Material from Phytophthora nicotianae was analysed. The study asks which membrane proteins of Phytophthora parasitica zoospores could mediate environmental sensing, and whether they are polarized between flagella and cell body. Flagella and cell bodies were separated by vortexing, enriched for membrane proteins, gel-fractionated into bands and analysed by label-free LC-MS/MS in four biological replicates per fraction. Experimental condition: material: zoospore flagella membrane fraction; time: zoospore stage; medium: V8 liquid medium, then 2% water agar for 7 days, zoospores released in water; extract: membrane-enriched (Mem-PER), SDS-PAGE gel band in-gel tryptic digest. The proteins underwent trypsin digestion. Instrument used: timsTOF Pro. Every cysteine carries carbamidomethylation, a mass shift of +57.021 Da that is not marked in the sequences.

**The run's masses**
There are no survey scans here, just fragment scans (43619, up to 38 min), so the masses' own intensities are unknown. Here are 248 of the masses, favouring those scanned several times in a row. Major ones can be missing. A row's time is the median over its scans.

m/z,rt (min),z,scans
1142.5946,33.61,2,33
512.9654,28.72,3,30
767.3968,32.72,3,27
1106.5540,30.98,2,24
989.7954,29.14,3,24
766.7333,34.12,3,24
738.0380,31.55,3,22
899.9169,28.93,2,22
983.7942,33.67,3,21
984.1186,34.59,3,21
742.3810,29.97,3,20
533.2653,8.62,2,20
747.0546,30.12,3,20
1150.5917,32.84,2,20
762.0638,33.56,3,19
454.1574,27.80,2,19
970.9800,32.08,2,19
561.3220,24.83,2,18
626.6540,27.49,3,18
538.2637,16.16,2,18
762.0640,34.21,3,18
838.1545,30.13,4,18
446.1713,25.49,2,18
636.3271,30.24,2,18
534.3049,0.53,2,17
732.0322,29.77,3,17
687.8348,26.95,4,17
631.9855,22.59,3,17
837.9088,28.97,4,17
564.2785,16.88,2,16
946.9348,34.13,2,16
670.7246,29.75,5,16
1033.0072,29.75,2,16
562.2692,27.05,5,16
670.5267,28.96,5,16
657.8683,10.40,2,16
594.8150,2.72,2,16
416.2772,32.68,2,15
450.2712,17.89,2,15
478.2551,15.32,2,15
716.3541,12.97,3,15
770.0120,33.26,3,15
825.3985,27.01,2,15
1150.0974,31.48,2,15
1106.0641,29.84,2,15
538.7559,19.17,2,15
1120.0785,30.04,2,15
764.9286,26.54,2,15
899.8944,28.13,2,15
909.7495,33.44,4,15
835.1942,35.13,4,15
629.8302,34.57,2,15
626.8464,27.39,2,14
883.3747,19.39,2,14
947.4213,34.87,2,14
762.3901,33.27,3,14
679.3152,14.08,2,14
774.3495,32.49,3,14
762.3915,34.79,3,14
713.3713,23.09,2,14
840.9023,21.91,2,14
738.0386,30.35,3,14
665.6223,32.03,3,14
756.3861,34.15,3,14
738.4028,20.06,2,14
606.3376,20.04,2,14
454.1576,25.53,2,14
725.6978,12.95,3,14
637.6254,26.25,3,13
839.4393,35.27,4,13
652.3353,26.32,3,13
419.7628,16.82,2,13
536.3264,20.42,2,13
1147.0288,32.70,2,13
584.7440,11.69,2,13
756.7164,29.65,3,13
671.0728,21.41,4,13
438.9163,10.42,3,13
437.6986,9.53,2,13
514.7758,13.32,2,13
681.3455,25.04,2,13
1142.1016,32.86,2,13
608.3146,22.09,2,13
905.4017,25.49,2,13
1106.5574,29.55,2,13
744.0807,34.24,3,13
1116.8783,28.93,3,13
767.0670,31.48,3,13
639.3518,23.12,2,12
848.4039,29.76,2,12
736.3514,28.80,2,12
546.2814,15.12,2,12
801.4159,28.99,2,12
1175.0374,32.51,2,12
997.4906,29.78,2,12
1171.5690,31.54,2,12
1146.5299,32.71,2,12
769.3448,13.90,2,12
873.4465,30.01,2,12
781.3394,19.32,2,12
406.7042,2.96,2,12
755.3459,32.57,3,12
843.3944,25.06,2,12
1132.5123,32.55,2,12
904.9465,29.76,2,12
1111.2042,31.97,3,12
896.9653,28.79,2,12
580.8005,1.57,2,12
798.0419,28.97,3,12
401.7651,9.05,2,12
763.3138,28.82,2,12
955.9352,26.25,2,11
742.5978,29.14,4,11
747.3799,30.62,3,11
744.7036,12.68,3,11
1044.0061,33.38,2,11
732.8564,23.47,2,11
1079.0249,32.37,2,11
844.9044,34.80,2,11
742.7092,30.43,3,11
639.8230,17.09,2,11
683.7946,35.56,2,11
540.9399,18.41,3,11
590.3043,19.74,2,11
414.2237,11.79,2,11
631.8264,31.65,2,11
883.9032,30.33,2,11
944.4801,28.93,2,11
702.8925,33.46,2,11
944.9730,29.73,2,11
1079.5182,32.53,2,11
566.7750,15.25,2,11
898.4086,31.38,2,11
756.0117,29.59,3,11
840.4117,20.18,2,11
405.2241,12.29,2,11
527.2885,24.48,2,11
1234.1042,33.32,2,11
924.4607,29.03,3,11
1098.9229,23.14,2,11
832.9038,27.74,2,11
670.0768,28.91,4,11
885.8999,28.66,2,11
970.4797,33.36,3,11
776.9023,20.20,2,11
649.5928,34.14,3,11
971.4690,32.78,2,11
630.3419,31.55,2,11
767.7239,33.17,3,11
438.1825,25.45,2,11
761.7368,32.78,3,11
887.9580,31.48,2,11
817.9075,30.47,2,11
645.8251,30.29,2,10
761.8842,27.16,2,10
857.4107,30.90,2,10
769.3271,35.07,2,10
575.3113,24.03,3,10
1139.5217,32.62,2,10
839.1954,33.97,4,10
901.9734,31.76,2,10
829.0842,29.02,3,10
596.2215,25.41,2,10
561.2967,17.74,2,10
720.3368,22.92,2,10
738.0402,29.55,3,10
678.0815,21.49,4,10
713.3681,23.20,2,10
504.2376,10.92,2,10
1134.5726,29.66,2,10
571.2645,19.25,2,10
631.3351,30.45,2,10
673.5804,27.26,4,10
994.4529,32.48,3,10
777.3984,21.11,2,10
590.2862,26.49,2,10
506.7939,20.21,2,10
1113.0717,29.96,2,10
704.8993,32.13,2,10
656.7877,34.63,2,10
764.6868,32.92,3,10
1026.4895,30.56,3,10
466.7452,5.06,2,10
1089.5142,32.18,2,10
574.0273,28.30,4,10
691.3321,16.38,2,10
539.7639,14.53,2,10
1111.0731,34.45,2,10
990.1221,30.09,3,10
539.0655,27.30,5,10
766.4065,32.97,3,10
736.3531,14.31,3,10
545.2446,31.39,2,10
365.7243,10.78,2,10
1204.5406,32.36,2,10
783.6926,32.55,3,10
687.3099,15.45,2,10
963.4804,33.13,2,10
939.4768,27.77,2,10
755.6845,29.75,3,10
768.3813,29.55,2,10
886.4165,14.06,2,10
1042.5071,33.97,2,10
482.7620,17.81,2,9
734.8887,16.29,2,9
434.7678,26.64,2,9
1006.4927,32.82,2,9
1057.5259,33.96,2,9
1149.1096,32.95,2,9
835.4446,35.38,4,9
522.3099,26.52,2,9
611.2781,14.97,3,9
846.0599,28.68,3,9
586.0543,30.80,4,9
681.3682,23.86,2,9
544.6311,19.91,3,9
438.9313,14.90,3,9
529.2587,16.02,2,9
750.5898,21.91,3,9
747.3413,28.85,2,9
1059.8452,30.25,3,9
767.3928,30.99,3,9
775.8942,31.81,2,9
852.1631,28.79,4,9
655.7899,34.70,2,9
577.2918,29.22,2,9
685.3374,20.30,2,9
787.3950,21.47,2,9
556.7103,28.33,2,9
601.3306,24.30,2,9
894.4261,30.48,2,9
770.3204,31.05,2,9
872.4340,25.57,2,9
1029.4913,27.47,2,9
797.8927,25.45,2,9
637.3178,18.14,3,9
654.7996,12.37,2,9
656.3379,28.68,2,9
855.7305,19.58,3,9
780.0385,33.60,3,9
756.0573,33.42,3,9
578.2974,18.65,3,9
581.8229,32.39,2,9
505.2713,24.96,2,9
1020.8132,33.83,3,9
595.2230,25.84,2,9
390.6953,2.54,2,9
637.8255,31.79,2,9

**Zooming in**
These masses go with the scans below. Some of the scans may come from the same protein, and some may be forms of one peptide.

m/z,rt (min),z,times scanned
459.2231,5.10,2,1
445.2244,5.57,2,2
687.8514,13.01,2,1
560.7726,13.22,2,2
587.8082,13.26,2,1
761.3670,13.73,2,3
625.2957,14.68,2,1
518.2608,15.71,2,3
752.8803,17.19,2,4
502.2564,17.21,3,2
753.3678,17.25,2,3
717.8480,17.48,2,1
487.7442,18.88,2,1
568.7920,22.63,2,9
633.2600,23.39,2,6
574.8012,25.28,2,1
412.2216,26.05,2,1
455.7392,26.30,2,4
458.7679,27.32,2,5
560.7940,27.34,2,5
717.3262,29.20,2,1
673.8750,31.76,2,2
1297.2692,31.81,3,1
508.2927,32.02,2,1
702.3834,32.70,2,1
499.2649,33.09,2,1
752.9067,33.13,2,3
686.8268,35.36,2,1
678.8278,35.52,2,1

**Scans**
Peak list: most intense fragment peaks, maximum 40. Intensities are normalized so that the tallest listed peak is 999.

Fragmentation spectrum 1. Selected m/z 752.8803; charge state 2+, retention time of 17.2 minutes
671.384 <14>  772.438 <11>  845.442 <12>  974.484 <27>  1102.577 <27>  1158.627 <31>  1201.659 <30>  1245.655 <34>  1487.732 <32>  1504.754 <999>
Explained peaks: y7 845.44, y8 974.48, y9 1102.58, y10 1201.66, precursor 1504.75
Sequence: SSEVKEDVIDEVR
Match probability: 0.90
Source protein: Ca2:Cation Antiporter (CaCA) Family (AM587_10002516, W2MDT9)

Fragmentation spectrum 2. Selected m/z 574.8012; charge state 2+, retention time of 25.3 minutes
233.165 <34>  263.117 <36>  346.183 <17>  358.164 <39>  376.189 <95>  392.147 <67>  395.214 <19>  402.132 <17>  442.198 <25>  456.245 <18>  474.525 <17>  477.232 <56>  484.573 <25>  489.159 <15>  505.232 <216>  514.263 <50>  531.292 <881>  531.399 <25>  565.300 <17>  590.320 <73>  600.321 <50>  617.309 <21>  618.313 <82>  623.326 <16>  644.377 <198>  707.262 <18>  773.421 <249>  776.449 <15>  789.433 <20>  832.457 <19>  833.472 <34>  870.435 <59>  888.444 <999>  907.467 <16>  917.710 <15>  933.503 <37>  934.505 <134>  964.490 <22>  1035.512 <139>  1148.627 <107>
Explained peaks: y5 531.29, y6 644.38, y7 773.42, y8 888.44, y9 1035.51, b3 376.19, b4 505.23, b5 618.31, y5-NH3 514.26, y8-H2O 870.44, a2 233.17, a5 590.32, int(DEI) 358.16, int(FDE) 392.15
Sequence: LFDEIPSTAR
Match probability: 0.99
Source protein: Ca2:Cation Antiporter (CaCA) Family (AM587_10002516, W2MDT9)

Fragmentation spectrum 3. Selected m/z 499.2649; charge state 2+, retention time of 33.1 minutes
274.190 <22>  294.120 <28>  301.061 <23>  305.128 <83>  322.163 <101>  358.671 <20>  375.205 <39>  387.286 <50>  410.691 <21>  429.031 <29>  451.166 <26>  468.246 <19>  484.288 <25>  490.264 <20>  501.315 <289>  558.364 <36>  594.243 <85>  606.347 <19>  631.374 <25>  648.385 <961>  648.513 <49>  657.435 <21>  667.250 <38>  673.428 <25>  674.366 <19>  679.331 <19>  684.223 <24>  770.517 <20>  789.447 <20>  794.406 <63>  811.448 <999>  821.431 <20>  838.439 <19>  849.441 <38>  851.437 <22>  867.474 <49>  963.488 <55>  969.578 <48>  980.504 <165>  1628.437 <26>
Explained peaks: y2 274.19, y4 501.32, y5 648.39, y6 811.45, y4-NH3 484.29, y6-NH3 794.41, b4-NH3 594.24, precursor-H2O²⁺ 490.26, int(FNL) 375.21
Sequence: WYFNLVR
Match probability: 0.95
Source protein: 13 kDa ribonucleoprotein-associated protein (AM587_10015223, W2H673)

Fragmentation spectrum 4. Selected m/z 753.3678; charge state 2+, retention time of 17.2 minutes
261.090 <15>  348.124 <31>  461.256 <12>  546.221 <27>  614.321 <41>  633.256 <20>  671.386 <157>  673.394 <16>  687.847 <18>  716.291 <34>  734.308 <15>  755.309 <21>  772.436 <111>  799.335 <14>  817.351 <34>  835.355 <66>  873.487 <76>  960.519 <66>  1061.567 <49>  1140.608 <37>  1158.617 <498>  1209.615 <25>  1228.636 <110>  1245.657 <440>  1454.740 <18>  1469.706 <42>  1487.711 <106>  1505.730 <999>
Explained peaks: y4 461.26, y6 671.39, y7 772.44, y8 873.49, y9 960.52, y10 1061.57, y11 1158.62, y12 1245.66, y13²⁺ 687.85, b2 261.09, b3 348.12, b5 546.22, b6 633.26, b7 734.31, b8 835.36, y11-H2O 1140.61, y12-NH3 1228.64, y12-H2O²⁺ 614.32, b7-H2O 716.29, b8-H2O 817.35, precursor 1505.73
Sequence: MESPTSTTPLNATR
Match probability: 0.99
Source protein: Ca2:Cation Antiporter (CaCA) Family (AM587_10002516, W2MDT9)

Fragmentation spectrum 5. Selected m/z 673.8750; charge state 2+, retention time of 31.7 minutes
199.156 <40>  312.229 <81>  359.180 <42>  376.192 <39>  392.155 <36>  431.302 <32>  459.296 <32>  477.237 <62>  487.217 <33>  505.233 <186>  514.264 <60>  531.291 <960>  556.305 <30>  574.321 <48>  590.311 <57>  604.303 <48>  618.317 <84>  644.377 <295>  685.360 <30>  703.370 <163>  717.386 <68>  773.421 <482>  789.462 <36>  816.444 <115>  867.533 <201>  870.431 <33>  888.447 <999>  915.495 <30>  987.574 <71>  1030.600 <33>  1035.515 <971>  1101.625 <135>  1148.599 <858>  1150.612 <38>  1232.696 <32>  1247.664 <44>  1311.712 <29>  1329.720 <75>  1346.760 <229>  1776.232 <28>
Compared with scan 2, this peptide measures about 198.15 Da heavier. Recurring here: scan 2's y5, y6, y7, y8 and y9. Moved by the same mass: scan 2's b4 to 703.37 (b6 here), b5 to 816.44 (b7 here).
Explained peaks: y5 531.29, y6 644.38, y7 773.42, y8 888.45, y9 1035.52, y10 1148.60, y11 1247.66, b3 312.23, b4 459.30, b5 574.32, b6 703.37, b7 816.44, y5-NH3 514.26, y8-H2O 870.43, b6-H2O 685.36, a4 431.30, int(LFDE) 505.23
Sequence: VVLFDEIPSTAR
Match probability: 0.99
Source protein: Ca2:Cation Antiporter (CaCA) Family (AM587_10002516, W2MDT9)

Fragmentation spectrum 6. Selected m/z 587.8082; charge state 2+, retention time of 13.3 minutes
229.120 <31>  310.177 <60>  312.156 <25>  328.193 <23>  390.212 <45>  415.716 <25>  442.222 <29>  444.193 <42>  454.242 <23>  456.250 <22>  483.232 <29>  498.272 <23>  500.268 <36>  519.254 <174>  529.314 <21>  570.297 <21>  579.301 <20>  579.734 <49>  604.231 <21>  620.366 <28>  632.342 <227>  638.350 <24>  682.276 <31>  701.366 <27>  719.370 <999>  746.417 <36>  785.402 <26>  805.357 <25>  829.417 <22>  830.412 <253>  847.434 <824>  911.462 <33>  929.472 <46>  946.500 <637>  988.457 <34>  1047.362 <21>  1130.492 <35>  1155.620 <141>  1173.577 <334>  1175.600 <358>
Explained peaks: y3 390.21, y4 519.25, y5 632.34, y6 719.37, y7 847.43, y8 946.50, b2 229.12, b3 328.19, b4 456.25, b7 785.40, y6-H2O 701.37, y7-H2O 829.42, y7-NH3 830.41, y8-NH3 929.47, b3-H2O 310.18, b6-H2O 638.35, precursor-NH3²⁺ 579.30
Sequence: EVVQSLEQSR
Match probability: 0.99
Source protein: Diacylglycerol O-acyltransferase 2 (AM588_10007510, A0A0W8DA48)

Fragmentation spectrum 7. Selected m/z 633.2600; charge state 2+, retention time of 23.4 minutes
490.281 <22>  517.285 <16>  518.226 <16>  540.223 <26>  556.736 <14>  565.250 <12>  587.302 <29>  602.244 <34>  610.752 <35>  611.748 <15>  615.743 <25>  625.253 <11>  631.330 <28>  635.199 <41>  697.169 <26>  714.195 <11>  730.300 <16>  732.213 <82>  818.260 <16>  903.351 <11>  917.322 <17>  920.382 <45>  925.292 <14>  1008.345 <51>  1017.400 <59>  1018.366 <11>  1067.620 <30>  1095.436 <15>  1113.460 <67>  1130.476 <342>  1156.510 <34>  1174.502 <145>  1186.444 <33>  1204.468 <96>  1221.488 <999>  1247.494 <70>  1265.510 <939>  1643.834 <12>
Explained peaks: none
Sequence: unassigned

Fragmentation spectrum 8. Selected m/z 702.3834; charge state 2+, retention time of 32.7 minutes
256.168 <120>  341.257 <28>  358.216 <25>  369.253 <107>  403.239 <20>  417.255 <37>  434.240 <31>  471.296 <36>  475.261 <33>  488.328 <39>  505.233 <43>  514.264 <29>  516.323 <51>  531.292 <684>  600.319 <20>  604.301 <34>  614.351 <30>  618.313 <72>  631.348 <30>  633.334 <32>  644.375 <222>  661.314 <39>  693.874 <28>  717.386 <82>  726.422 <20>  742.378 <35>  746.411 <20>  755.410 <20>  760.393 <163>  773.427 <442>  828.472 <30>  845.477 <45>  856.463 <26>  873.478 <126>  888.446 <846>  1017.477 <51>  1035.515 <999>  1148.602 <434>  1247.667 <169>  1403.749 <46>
Against scan 5, the neutral mass is about 57.02 Da heavier. Recurring here: scan 5's y5, y6, y7, y8, y9, y10 and y11. Shifted by that mass: scan 5's b3 to 369.25 (b4 here), b4 to 516.32 (b5 here), b5 to 631.35 (b6 here), b6 to 760.39 (b7 here), b7 to 873.48 (b8 here).
Explained peaks: y4 434.24, y5 531.29, y6 644.38, y7 773.43, y8 888.45, y9 1035.52, y10 1148.60, y11 1247.67, b3 256.17, b4 369.25, b5 516.32, b6 631.35, b7 760.39, b8 873.48, y5-NH3 514.26, y7-H2O 755.41, b7-H2O 742.38, a4 341.26, a5 488.33, a8 845.48, precursor-NH3²⁺ 693.87, int(VLFD) 475.26, int(LFDE) 505.23
Sequence: GVVLFDEIPSTAR
Match probability: 0.99
Source protein: Ca2:Cation Antiporter (CaCA) Family (AM587_10002516, W2MDT9)

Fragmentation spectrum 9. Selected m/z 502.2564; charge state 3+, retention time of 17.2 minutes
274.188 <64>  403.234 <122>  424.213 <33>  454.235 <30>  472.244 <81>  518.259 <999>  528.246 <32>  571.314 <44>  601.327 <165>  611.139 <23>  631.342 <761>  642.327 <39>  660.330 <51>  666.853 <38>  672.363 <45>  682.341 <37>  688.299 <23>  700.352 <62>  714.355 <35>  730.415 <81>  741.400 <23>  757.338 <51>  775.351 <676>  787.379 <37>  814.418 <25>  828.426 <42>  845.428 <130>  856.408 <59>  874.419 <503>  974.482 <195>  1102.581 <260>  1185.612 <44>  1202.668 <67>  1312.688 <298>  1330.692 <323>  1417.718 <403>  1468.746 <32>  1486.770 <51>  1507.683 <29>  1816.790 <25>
The same neutral mass as scan 1, in a different charge state and at about the same time. The peaks in common include scan 1's y7, y8 and y9.
Explained peaks: y2 274.19, y3 403.23, y4 518.26, y5 631.34, y6 730.42, y7 845.43, y8 974.48, y9 1102.58, y10²⁺ 601.33, y11 1330.69, y12 1417.72, b6 660.33, b7 775.35, b8 874.42, y11-H2O 1312.69, y12-H2O²⁺ 700.35, b7-H2O 757.34, b8-H2O 856.41, int(VKED) 472.24
Sequence: SSEVKEDVIDEVR
Match probability: 0.99
Source protein: Ca2:Cation Antiporter (CaCA) Family (AM587_10002516, W2MDT9)

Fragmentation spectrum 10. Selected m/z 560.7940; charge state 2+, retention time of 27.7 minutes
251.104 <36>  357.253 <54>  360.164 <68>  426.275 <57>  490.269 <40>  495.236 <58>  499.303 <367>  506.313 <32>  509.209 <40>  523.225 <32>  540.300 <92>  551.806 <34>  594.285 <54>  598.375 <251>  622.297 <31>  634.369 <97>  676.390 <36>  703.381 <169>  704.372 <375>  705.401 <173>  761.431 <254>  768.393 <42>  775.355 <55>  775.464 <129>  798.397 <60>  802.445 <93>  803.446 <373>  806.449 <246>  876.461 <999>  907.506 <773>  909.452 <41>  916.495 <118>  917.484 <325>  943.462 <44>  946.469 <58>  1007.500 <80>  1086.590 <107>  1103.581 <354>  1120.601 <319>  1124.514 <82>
Explained peaks: y5 499.30, y6 598.38, y7 761.43, y8 876.46, y9 1007.50, b3 360.16, b4 523.23, b5 622.30, b9 946.47, int(MDYV) 509.21
Sequence: LMDYVGLGPR
Match probability: 0.99
Source protein: Vesicle-fusing ATPase (AM587_10010995, W2G0Z2)

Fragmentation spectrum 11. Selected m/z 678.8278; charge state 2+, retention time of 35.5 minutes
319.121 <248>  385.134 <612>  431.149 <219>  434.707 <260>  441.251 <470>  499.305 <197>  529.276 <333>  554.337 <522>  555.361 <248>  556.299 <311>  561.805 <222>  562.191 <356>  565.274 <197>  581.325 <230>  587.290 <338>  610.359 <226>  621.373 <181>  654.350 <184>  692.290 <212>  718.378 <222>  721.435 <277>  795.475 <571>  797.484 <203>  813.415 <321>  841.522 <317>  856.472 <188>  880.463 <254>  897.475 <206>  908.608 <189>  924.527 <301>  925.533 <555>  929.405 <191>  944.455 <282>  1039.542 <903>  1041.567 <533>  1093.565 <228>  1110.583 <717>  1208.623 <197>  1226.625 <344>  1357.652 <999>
Explained peaks: y3 441.25, y4 554.34, y6 795.48, y7 924.53, y8 1039.54, y9 1110.58, b5 562.19, y9-NH3 1093.57
Sequence: MDADELQLFFK
Match probability: 0.99
Source protein: Ca2:Cation Antiporter (CaCA) Family (AM587_10002516, W2MDT9)

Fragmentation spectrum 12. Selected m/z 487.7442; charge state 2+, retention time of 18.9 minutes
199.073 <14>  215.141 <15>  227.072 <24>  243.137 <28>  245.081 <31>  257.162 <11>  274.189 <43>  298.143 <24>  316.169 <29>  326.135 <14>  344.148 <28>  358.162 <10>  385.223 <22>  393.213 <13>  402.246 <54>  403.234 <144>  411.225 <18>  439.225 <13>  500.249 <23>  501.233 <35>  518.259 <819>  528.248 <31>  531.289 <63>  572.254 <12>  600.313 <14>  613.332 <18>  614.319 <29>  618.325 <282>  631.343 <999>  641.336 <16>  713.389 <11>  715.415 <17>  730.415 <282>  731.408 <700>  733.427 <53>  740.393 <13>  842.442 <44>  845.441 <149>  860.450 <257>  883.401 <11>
Against scan 9, the neutral mass is about 530.27 Da lighter. Recurring here: that scan's y2, y3, y4, y5, y6 and y7. Shifted by that mass: scan 9's b7 to 245.08 (b2 here), b8 to 344.15 (b3 here).
Explained peaks: y2 274.19, y3 403.23, y4 518.26, y5 631.34, y6 730.42, y7 845.44, b2 245.08, b3 344.15, b5 572.25, y2-NH3 257.16, y3-H2O 385.22, y4-H2O 500.25, y4-NH3 501.23, y5-H2O 613.33, y5-NH3 614.32, y6-NH3 713.39, b2-H2O 227.07, b3-H2O 326.14, b4-H2O 439.23, int(IDE) 358.16
Sequence: EDVIDEVR
Match probability: 0.99
Source protein: Ca2:Cation Antiporter (CaCA) Family (AM587_10002516, W2MDT9)
Further peaks fit a co-eluting peptide: IEISELNR, 2+, precursor 487.27. Ions: b2 243.14, y3 402.25, y4 531.29, y5 618.33, y6 731.41, y7 860.45

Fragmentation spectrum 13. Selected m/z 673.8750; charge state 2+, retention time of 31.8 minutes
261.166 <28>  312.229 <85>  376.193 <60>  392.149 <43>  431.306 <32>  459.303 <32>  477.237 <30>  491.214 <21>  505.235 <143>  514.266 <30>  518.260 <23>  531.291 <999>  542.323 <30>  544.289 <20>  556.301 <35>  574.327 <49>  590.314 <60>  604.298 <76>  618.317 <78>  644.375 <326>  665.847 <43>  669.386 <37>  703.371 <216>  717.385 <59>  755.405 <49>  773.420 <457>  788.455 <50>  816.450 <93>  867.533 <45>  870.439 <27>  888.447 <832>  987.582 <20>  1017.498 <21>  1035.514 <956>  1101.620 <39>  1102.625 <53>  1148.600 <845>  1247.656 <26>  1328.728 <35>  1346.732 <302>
The same precursor as scan 5 and at about the same time. The peaks in common include scan 5's b7, y5, y6, y7, y8, y9, y10 and y11.
Explained peaks: y5 531.29, y6 644.38, y7 773.42, y8 888.45, y9 1035.51, y9²⁺ 518.26, y10 1148.60, y11 1247.66, b3 312.23, b4 459.30, b5 574.33, b6 703.37, b7 816.45, y5-NH3 514.27, y7-H2O 755.41, y8-H2O 870.44, y9-H2O 1017.50, a4 431.31, a7 788.46, precursor 1346.73, int(FDE) 392.15, int(LFDE) 505.24
Sequence: VVLFDEIPSTAR
Match probability: 0.99
Source protein: Ca2:Cation Antiporter (CaCA) Family (AM587_10002516, W2MDT9)

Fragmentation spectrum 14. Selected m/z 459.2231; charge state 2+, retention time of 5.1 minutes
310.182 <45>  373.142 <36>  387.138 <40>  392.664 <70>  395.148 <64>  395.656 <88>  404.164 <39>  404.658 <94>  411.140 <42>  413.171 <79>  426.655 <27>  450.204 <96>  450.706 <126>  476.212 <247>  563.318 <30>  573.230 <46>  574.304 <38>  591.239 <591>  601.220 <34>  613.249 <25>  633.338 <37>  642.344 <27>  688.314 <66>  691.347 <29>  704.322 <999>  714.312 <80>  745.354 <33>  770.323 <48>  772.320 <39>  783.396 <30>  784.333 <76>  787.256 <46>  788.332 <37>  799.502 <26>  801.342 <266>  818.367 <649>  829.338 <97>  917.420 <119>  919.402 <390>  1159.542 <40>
Explained peaks: y4 476.21, y5 591.24, y6 704.32, y7 818.37, y5-H2O 573.23, y7-NH3 801.34, b3-NH3 310.18, precursor-NH3²⁺ 450.71
Sequence: VNIDEN(+0.98)GR
Match probability: 0.85
Source protein: Ca2:Cation Antiporter (CaCA) Family (AM587_10002516, W2MDT9)

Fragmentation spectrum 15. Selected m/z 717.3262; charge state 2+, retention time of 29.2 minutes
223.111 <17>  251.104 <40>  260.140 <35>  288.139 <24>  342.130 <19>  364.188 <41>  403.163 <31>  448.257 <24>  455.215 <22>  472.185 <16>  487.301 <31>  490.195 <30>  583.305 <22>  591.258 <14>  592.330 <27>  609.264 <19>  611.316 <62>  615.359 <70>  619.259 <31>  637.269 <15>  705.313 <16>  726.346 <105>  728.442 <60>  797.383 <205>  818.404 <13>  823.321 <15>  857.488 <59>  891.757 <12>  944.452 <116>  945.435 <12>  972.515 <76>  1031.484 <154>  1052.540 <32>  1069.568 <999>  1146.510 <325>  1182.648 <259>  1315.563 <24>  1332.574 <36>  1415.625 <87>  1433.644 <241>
Explained peaks: y4 448.26, y5 611.32, y6 726.35, y7 797.38, y8 944.45, y9 1031.48, y10 1146.51, b2 288.14, b3 403.16, b4 490.20, b5 637.27, y11-NH3 1315.56, b4-H2O 472.19, b5-H2O 619.26, a2 260.14, precursor 1433.64
Sequence: TWDSFADYSSVR
Match probability: 0.99
Source protein: 13 kDa ribonucleoprotein-associated protein (AM587_10015223, W2H673)

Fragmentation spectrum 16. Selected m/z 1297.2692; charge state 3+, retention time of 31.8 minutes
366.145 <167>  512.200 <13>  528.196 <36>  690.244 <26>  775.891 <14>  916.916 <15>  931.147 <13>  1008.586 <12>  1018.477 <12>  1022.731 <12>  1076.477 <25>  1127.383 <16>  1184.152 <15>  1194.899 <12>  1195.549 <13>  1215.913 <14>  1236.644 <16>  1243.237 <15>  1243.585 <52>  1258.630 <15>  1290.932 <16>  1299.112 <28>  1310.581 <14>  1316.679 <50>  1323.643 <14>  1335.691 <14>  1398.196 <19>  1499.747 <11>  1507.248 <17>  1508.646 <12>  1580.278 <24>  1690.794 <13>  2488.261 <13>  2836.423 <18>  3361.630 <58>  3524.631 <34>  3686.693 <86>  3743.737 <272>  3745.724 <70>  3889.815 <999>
Explained peaks: none
Sequence: no confident match

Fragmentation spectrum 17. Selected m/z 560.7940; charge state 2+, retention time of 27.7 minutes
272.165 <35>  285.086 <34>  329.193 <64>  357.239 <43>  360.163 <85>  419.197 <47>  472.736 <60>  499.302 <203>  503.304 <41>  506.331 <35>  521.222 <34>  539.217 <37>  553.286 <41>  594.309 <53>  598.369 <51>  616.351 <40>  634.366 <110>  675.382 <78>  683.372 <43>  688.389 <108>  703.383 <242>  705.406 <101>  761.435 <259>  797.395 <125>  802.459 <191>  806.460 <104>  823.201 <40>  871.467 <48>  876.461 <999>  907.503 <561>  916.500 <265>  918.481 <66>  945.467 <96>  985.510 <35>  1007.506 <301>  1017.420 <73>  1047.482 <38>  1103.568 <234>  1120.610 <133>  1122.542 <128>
Same precursor as scan 10 and at about the same time. Recurring here: scan 10's b3, y5, y6, y7, y8 and y9.
Explained peaks: y3 329.19, y5 499.30, y6 598.37, y7 761.44, y8 876.46, y9 1007.51, b3 360.16
Sequence: LMDYVGLGPR
Match probability: 0.99
Source protein: Vesicle-fusing ATPase (AM587_10010995, W2G0Z2)

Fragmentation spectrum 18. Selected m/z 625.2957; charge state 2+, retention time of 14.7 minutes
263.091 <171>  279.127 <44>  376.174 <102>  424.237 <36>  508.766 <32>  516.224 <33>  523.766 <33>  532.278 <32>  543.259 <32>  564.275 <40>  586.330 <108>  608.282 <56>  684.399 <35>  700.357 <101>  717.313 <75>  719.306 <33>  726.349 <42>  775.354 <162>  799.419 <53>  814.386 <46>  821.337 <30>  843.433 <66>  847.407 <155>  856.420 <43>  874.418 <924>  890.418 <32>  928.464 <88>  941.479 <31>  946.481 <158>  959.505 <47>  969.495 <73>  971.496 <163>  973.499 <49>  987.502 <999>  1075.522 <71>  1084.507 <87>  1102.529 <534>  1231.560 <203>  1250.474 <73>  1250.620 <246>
Relative to scan 1, this peptide measures about 255.17 Da lighter. Shifted by that mass: scan 1's y8 to 719.31 (y6 here), y9 to 847.41 (y7 here), y10 to 946.48 (y8 here).
Explained peaks: y2 263.09, y3 376.17, y6 719.31, y7 847.41, y8 946.48, y9 1075.52, b7 775.35, b8 874.42, b9 987.50, b10 1102.53, y8-H2O 928.46, b8-H2O 856.42, b9-H2O 969.50, b10-H2O 1084.51, b10-NH3²⁺ 543.26, a9 959.51
Sequence: SSEVKEDVIDE
Match probability: 0.99
Source protein: Ca2:Cation Antiporter (CaCA) Family (AM587_10002516, W2MDT9)

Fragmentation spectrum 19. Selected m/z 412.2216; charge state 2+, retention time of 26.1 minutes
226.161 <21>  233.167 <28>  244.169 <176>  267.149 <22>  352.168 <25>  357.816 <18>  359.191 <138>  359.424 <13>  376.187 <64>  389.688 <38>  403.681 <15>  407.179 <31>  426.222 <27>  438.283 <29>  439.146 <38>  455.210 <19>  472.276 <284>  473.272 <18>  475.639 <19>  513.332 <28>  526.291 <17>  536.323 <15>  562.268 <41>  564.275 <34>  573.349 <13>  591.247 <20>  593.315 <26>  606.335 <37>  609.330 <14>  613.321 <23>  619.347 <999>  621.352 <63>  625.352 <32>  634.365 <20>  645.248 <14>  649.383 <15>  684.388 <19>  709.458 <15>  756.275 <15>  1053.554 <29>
Explained peaks: y2 244.17, y3 359.19, y4 472.28, y5 619.35, b3 352.17, b5-H2O 562.27, int(FID) 376.19
Sequence: GFFIDPK
Match probability: 0.95
Source protein: Ca2:Cation Antiporter (CaCA) Family (AM587_10002516, W2MDT9)

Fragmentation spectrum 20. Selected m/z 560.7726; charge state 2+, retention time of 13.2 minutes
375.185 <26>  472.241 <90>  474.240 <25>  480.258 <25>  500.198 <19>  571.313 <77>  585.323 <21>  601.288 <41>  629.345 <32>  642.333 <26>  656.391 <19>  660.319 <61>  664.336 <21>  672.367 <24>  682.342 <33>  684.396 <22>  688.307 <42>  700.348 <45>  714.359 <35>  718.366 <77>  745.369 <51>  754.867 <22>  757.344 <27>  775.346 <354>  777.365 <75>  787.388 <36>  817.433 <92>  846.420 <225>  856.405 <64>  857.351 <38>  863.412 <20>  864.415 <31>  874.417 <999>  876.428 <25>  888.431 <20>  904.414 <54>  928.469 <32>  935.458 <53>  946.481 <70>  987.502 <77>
Against scan 18, the neutral mass is about 129.05 Da lighter. Recurring here: that scan's b7, b8 and b9. Shifted by that mass: scan 18's y7 to 718.37 (y6 here), y8 to 817.43 (y7 here), y9 to 946.48 (y8 here).
Explained peaks: y6 718.37, y7 817.43, y8 946.48, b6 660.32, b7 775.35, b8 874.42, b9 987.50, y6-H2O 700.35, y8-H2O 928.47, b7-H2O 757.34, b8-H2O 856.41, a8 846.42, int(VKED) 472.24
Sequence: SSEVKEDVID
Match probability: 0.99
Source protein: Ca2:Cation Antiporter (CaCA) Family (AM587_10002516, W2MDT9)

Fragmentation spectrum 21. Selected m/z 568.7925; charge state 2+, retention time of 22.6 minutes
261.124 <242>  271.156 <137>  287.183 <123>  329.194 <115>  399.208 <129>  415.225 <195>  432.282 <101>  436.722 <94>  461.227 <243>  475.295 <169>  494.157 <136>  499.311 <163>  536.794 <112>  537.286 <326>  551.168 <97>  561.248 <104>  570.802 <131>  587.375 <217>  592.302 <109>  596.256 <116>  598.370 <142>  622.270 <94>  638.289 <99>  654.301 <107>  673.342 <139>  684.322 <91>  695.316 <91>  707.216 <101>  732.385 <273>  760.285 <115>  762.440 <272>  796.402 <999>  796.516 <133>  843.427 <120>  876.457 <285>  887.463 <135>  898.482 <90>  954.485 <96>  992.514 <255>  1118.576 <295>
Against scan 10, this peptide measures about 16.00 Da heavier. Recurring here: scan 10's y6 and y8. Shifted by that mass: that scan's b5 to 638.29.
Explained peaks: y3 329.19, y6 598.37, y8 876.46, b2 261.12, b5 638.29, b6 695.32, precursor-CH4SO²⁺ 536.79
Sequence: LM(+15.99)DYVGLGPR
Match probability: 0.90
Source protein: Vesicle-fusing ATPase (AM587_10010995, W2G0Z2)

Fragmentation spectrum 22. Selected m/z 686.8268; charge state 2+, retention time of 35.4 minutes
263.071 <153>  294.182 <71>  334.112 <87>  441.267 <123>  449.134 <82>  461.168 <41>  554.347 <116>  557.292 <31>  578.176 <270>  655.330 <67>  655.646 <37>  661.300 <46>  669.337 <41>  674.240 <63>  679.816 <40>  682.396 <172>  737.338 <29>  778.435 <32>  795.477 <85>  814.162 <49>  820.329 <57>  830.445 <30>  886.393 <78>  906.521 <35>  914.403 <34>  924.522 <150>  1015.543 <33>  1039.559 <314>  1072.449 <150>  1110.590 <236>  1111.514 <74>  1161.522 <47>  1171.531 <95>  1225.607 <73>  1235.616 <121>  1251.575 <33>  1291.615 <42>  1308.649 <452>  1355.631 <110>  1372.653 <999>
Against scan 11, the neutral mass is about 16.00 Da heavier. The peaks in common include scan 11's y6, y7, y8 and y9. Moved by the same mass: that scan's b5 to 578.18.
Explained peaks: y2 294.18, y5 682.40, y6 795.48, y7 924.52, y8 1039.56, y9 1110.59, y10 1225.61, b2 263.07, b3 334.11, b4 449.13, b5 578.18, y7-H2O 906.52, b8-H2O 914.40, precursor 1372.65
Sequence: M(+15.99)DADELQLFFK
Match probability: 0.99
Source protein: Ca2:Cation Antiporter (CaCA) Family (AM587_10002516, W2MDT9)

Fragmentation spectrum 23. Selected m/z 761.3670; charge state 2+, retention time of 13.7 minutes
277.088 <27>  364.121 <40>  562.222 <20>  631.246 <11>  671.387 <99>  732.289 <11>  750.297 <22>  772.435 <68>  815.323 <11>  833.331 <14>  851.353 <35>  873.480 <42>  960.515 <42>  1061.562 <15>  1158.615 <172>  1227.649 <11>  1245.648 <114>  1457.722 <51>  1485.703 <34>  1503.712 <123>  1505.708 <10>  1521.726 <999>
Relative to scan 4, this peptide measures about 16.00 Da heavier. The peaks in common include scan 4's y6, y7, y8, y9, y10, y11 and y12. Moved by the same mass: that scan's b2 to 277.09, b3 to 364.12, b5 to 562.22, b7 to 750.30, b8 to 851.35.
Explained peaks: y6 671.39, y7 772.44, y8 873.48, y9 960.52, y10 1061.56, y11 1158.62, y12 1245.65, b2 277.09, b3 364.12, b5 562.22, b7 750.30, b8 851.35, y12-H2O 1227.65, b6-H2O 631.25, b7-H2O 732.29, b8-H2O 833.33, precursor 1521.73
Sequence: M(+15.99)ESPTSTTPLNATR
Match probability: 0.99
Source protein: Ca2:Cation Antiporter (CaCA) Family (AM587_10002516, W2MDT9)

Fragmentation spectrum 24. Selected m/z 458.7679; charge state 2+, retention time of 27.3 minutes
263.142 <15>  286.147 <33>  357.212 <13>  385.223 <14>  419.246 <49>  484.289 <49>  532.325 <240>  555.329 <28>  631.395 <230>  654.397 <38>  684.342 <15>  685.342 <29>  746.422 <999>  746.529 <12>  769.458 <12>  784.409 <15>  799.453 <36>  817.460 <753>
Explained peaks: y2 263.14, y3 419.25, y4 532.33, y5 631.40, y6 746.42, y7 817.46, b6 654.40, y7-H2O 799.45, int(DVIR) 484.29
Sequence: VADVIRPF
Match probability: 0.99
Source protein: Ca2:Cation Antiporter (CaCA) Family (AM587_10002516, W2MDT9)

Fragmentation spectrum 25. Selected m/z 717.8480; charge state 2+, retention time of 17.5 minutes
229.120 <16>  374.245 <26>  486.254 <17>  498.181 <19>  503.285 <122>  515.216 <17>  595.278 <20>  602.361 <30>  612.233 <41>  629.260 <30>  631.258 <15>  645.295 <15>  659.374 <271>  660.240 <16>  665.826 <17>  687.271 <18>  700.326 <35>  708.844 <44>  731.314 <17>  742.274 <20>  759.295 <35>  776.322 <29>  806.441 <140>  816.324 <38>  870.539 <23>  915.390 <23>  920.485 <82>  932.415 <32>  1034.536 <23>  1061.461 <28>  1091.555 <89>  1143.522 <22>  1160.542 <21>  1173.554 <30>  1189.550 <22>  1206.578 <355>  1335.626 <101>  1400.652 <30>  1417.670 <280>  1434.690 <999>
Explained peaks: y3 374.25, y4 503.29, y5 602.36, y6 659.37, y7 806.44, y8 920.49, y9 1034.54, y10 1091.56, y11 1206.58, y12 1335.63, b2 229.12, b5 515.22, b6 629.26, b7 776.32, b9 932.42, b10 1061.46, b11 1160.54, y4-NH3 486.25, y11-NH3 1189.55, y11-NH3²⁺ 595.28, b5-NH3 498.18, b6-NH3 612.23, b7-NH3 759.30, b8-NH3 816.32, b9-NH3 915.39, b11-NH3 1143.52, precursor-H2O²⁺ 708.84, precursor 1434.69
Sequence: VEDGNNFGVEVQK
Match probability: 0.99
Source protein: 13 kDa ribonucleoprotein-associated protein (AM587_10015223, W2H673)

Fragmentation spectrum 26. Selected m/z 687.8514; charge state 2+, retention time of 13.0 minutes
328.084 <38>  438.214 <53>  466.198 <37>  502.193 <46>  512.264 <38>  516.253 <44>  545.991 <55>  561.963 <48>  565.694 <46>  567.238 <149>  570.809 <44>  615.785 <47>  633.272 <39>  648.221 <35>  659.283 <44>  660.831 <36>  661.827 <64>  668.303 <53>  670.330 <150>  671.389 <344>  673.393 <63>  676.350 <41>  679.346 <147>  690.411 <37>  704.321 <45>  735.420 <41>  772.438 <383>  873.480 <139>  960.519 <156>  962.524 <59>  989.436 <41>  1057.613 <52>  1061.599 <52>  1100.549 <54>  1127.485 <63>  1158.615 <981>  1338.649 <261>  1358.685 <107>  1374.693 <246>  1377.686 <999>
Compared with scan 4, this peptide measures about 131.03 Da lighter. The peaks in common include scan 4's y6, y7, y8, y9 and y11. Shifted by that mass: that scan's b8 to 704.32 (b7 here).
Explained peaks: y6 671.39, y7 772.44, y8 873.48, y9 960.52, y11 1158.62, b7 704.32, y11-H2O²⁺ 570.81, precursor-NH3²⁺ 679.35, precursor 1374.69
Sequence: ESPTSTTPLNATR
Match probability: 0.90
Source protein: Ca2:Cation Antiporter (CaCA) Family (AM587_10002516, W2MDT9)

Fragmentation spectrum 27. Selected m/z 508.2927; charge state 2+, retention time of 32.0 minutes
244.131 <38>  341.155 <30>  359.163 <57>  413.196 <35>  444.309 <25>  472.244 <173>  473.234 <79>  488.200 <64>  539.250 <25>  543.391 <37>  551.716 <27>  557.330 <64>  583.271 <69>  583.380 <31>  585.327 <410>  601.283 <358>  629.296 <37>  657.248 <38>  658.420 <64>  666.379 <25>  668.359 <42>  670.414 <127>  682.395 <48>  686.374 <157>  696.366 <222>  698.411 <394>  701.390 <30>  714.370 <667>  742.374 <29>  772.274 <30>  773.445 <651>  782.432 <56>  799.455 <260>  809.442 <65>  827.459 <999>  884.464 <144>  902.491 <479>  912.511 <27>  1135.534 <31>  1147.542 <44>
Explained peaks: none
Sequence: unassigned

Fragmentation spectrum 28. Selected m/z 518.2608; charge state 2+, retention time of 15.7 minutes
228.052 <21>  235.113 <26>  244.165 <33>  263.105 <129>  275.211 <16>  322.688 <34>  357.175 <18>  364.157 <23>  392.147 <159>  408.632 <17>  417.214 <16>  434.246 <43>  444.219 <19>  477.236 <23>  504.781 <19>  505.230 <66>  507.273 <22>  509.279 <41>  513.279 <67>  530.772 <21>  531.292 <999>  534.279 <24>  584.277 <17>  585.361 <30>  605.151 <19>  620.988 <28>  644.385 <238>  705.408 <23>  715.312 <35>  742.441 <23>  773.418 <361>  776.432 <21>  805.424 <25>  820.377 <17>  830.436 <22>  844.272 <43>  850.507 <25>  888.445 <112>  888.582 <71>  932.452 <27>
Compared with scan 2, this peptide measures about 113.08 Da lighter. The peaks in common include scan 2's y5, y6, y7 and y8. Shifted by that mass: that scan's b3 to 263.11 (b2 here), b4 to 392.15 (b3 here), b5 to 505.23 (b4 here).
Explained peaks: y5 531.29, y6 644.39, y6²⁺ 322.69, y7 773.42, y8 888.45, b2 263.11, b3 392.15, b4 505.23, y4-NH3 417.21, y5-H2O 513.28, b5-H2O 584.28, a3 364.16, a4 477.24
Sequence: FDEIPSTAR
Match probability: 0.99
Source protein: Ca2:Cation Antiporter (CaCA) Family (AM587_10002516, W2MDT9)

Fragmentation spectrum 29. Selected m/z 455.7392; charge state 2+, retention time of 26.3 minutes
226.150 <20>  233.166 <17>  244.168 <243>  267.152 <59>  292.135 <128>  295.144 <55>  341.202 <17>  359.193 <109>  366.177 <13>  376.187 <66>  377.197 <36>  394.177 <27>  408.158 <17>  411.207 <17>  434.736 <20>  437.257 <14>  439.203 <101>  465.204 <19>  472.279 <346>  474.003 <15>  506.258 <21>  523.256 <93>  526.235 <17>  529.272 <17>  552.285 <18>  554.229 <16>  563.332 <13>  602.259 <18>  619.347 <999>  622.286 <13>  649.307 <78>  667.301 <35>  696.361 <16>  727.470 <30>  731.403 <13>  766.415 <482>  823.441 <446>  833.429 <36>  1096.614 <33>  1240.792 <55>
Against scan 19, the neutral mass is about 87.04 Da heavier. Shared peaks include that scan's y2, y3, y4 and y5. Moved by the same mass: scan 19's b3 to 439.20 (b4 here).
Explained peaks: y2 244.17, y3 359.19, y4 472.28, y5 619.35, y6 766.42, y7 823.44, b3 292.14, b4 439.20, b5 552.29, b6 667.30, b6-H2O 649.31, a4 411.21, int(FF-CO) 267.15, int(FF) 295.14, int(FID) 376.19, int(FFID) 523.26
Sequence: SGFFIDPK
Match probability: 0.99
Source protein: Ca2:Cation Antiporter (CaCA) Family (AM587_10002516, W2MDT9)

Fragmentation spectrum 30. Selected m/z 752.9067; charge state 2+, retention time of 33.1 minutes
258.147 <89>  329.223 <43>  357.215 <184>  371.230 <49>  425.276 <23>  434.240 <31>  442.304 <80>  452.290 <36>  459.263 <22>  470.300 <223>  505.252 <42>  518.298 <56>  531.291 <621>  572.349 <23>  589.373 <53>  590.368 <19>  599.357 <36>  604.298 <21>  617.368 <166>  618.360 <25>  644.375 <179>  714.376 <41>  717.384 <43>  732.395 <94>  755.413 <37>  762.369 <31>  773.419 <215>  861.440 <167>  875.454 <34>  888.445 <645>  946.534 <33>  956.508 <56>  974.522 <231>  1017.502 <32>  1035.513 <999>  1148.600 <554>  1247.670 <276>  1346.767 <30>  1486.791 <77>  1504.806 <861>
Against scan 8, this peptide measures about 101.05 Da heavier. Shared peaks include scan 8's y4, y5, y6, y7, y8, y9, y10 and y11. Shifted by that mass: that scan's b3 to 357.22 (b4 here), b4 to 470.30 (b5 here), b5 to 617.37 (b6 here), b6 to 732.40 (b7 here), b7 to 861.44 (b8 here).
Explained peaks: y4 434.24, y5 531.29, y6 644.38, y7 773.42, y8 888.45, y9 1035.51, y10 1148.60, y11 1247.67, b3 258.15, b4 357.22, b5 470.30, b6 617.37, b7 732.40, b8 861.44, b9 974.52, y7-H2O 755.41, y9-H2O 1017.50, b5-H2O 452.29, b6-H2O 599.36, b9-H2O 956.51, a5 442.30, a6 589.37, a9 946.53, precursor 1504.81
Sequence: TGVVLFDEIPSTAR
Match probability: 0.99
Source protein: Ca2:Cation Antiporter (CaCA) Family (AM587_10002516, W2MDT9)

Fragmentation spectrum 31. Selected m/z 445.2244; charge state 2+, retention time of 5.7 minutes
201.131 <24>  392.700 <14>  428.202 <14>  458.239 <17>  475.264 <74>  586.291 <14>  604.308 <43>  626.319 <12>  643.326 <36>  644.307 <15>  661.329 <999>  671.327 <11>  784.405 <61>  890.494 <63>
Explained peaks: y4 475.26, y5 604.31, y6 661.33, y4-NH3 458.24, y5-H2O 586.29, y6-H2O 643.33, y6-NH3 644.31
Sequence: DLGENVSR
Match probability: 0.90
Source protein: Ca2:Cation Antiporter (CaCA) Family (AM587_10002516, W2MDT9)

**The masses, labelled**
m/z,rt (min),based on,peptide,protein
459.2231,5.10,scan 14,VNIDEN(+0.98)GR,Ca2:Cation Antiporter (CaCA) Family (W2MDT9)
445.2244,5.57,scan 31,DLGENVSR,Ca2:Cation Antiporter (CaCA) Family (W2MDT9)
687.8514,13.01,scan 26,ESPTSTTPLNATR,Ca2:Cation Antiporter (CaCA) Family (W2MDT9)
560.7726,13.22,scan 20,SSEVKEDVID,Ca2:Cation Antiporter (CaCA) Family (W2MDT9)
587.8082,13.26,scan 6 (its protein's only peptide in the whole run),EVVQSLEQSR,Diacylglycerol O-acyltransferase 2 (A0A0W8DA48) (rests on one peptide)
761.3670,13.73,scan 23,M(+15.99)ESPTSTTPLNATR,Ca2:Cation Antiporter (CaCA) Family (W2MDT9)
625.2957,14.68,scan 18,SSEVKEDVIDE,Ca2:Cation Antiporter (CaCA) Family (W2MDT9)
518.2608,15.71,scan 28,FDEIPSTAR,Ca2:Cation Antiporter (CaCA) Family (W2MDT9)
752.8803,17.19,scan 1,SSEVKEDVIDEVR,Ca2:Cation Antiporter (CaCA) Family (W2MDT9)
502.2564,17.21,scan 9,SSEVKEDVIDEVR,Ca2:Cation Antiporter (CaCA) Family (W2MDT9)
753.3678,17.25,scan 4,MESPTSTTPLNATR,Ca2:Cation Antiporter (CaCA) Family (W2MDT9)
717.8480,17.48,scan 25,VEDGNNFGVEVQK,13 kDa ribonucleoprotein-associated protein (W2H673)
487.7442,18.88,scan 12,EDVIDEVR,Ca2:Cation Antiporter (CaCA) Family (W2MDT9)
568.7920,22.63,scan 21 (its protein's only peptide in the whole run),LM(+15.99)DYVGLGPR,Vesicle-fusing ATPase (W2G0Z2) (rests on one peptide)
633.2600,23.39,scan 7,no label,-
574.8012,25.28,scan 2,LFDEIPSTAR,Ca2:Cation Antiporter (CaCA) Family (W2MDT9)
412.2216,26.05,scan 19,GFFIDPK,Ca2:Cation Antiporter (CaCA) Family (W2MDT9)
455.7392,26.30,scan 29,SGFFIDPK,Ca2:Cation Antiporter (CaCA) Family (W2MDT9)
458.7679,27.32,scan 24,VADVIRPF,Ca2:Cation Antiporter (CaCA) Family (W2MDT9)
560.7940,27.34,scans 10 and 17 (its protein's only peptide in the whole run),LMDYVGLGPR,Vesicle-fusing ATPase (W2G0Z2) (rests on one peptide)
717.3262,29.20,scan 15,TWDSFADYSSVR,13 kDa ribonucleoprotein-associated protein (W2H673)
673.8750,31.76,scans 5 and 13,VVLFDEIPSTAR,Ca2:Cation Antiporter (CaCA) Family (W2MDT9)
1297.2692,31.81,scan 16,no label,-
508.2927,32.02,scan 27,no label,-
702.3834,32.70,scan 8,GVVLFDEIPSTAR,Ca2:Cation Antiporter (CaCA) Family (W2MDT9)
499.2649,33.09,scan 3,WYFNLVR,13 kDa ribonucleoprotein-associated protein (W2H673)
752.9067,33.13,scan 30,TGVVLFDEIPSTAR,Ca2:Cation Antiporter (CaCA) Family (W2MDT9)
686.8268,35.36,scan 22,M(+15.99)DADELQLFFK,Ca2:Cation Antiporter (CaCA) Family (W2MDT9)
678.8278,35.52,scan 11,MDADELQLFFK,Ca2:Cation Antiporter (CaCA) Family (W2MDT9)

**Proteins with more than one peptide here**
- Scans 1, 2, 4, 5, 8, 9, 11, 12, 13, 14, 18, 19, 20, 22, 23, 24, 26, 28, 29, 30 and 31: 17 peptides of Ca2:Cation Antiporter (CaCA) Family (AM587_10002516, W2MDT9). These scans cover residues 2-9, 114-121, 147-160, 224-236, 260-273, 279-286 and 298-316 of its 563 residues.
- Scans 3, 15 and 25: 3 peptides of 13 kDa ribonucleoprotein-associated protein (AM587_10015223, W2H673). These scans cover residues 95-107, 123-134 and 199-205 of its 243 residues.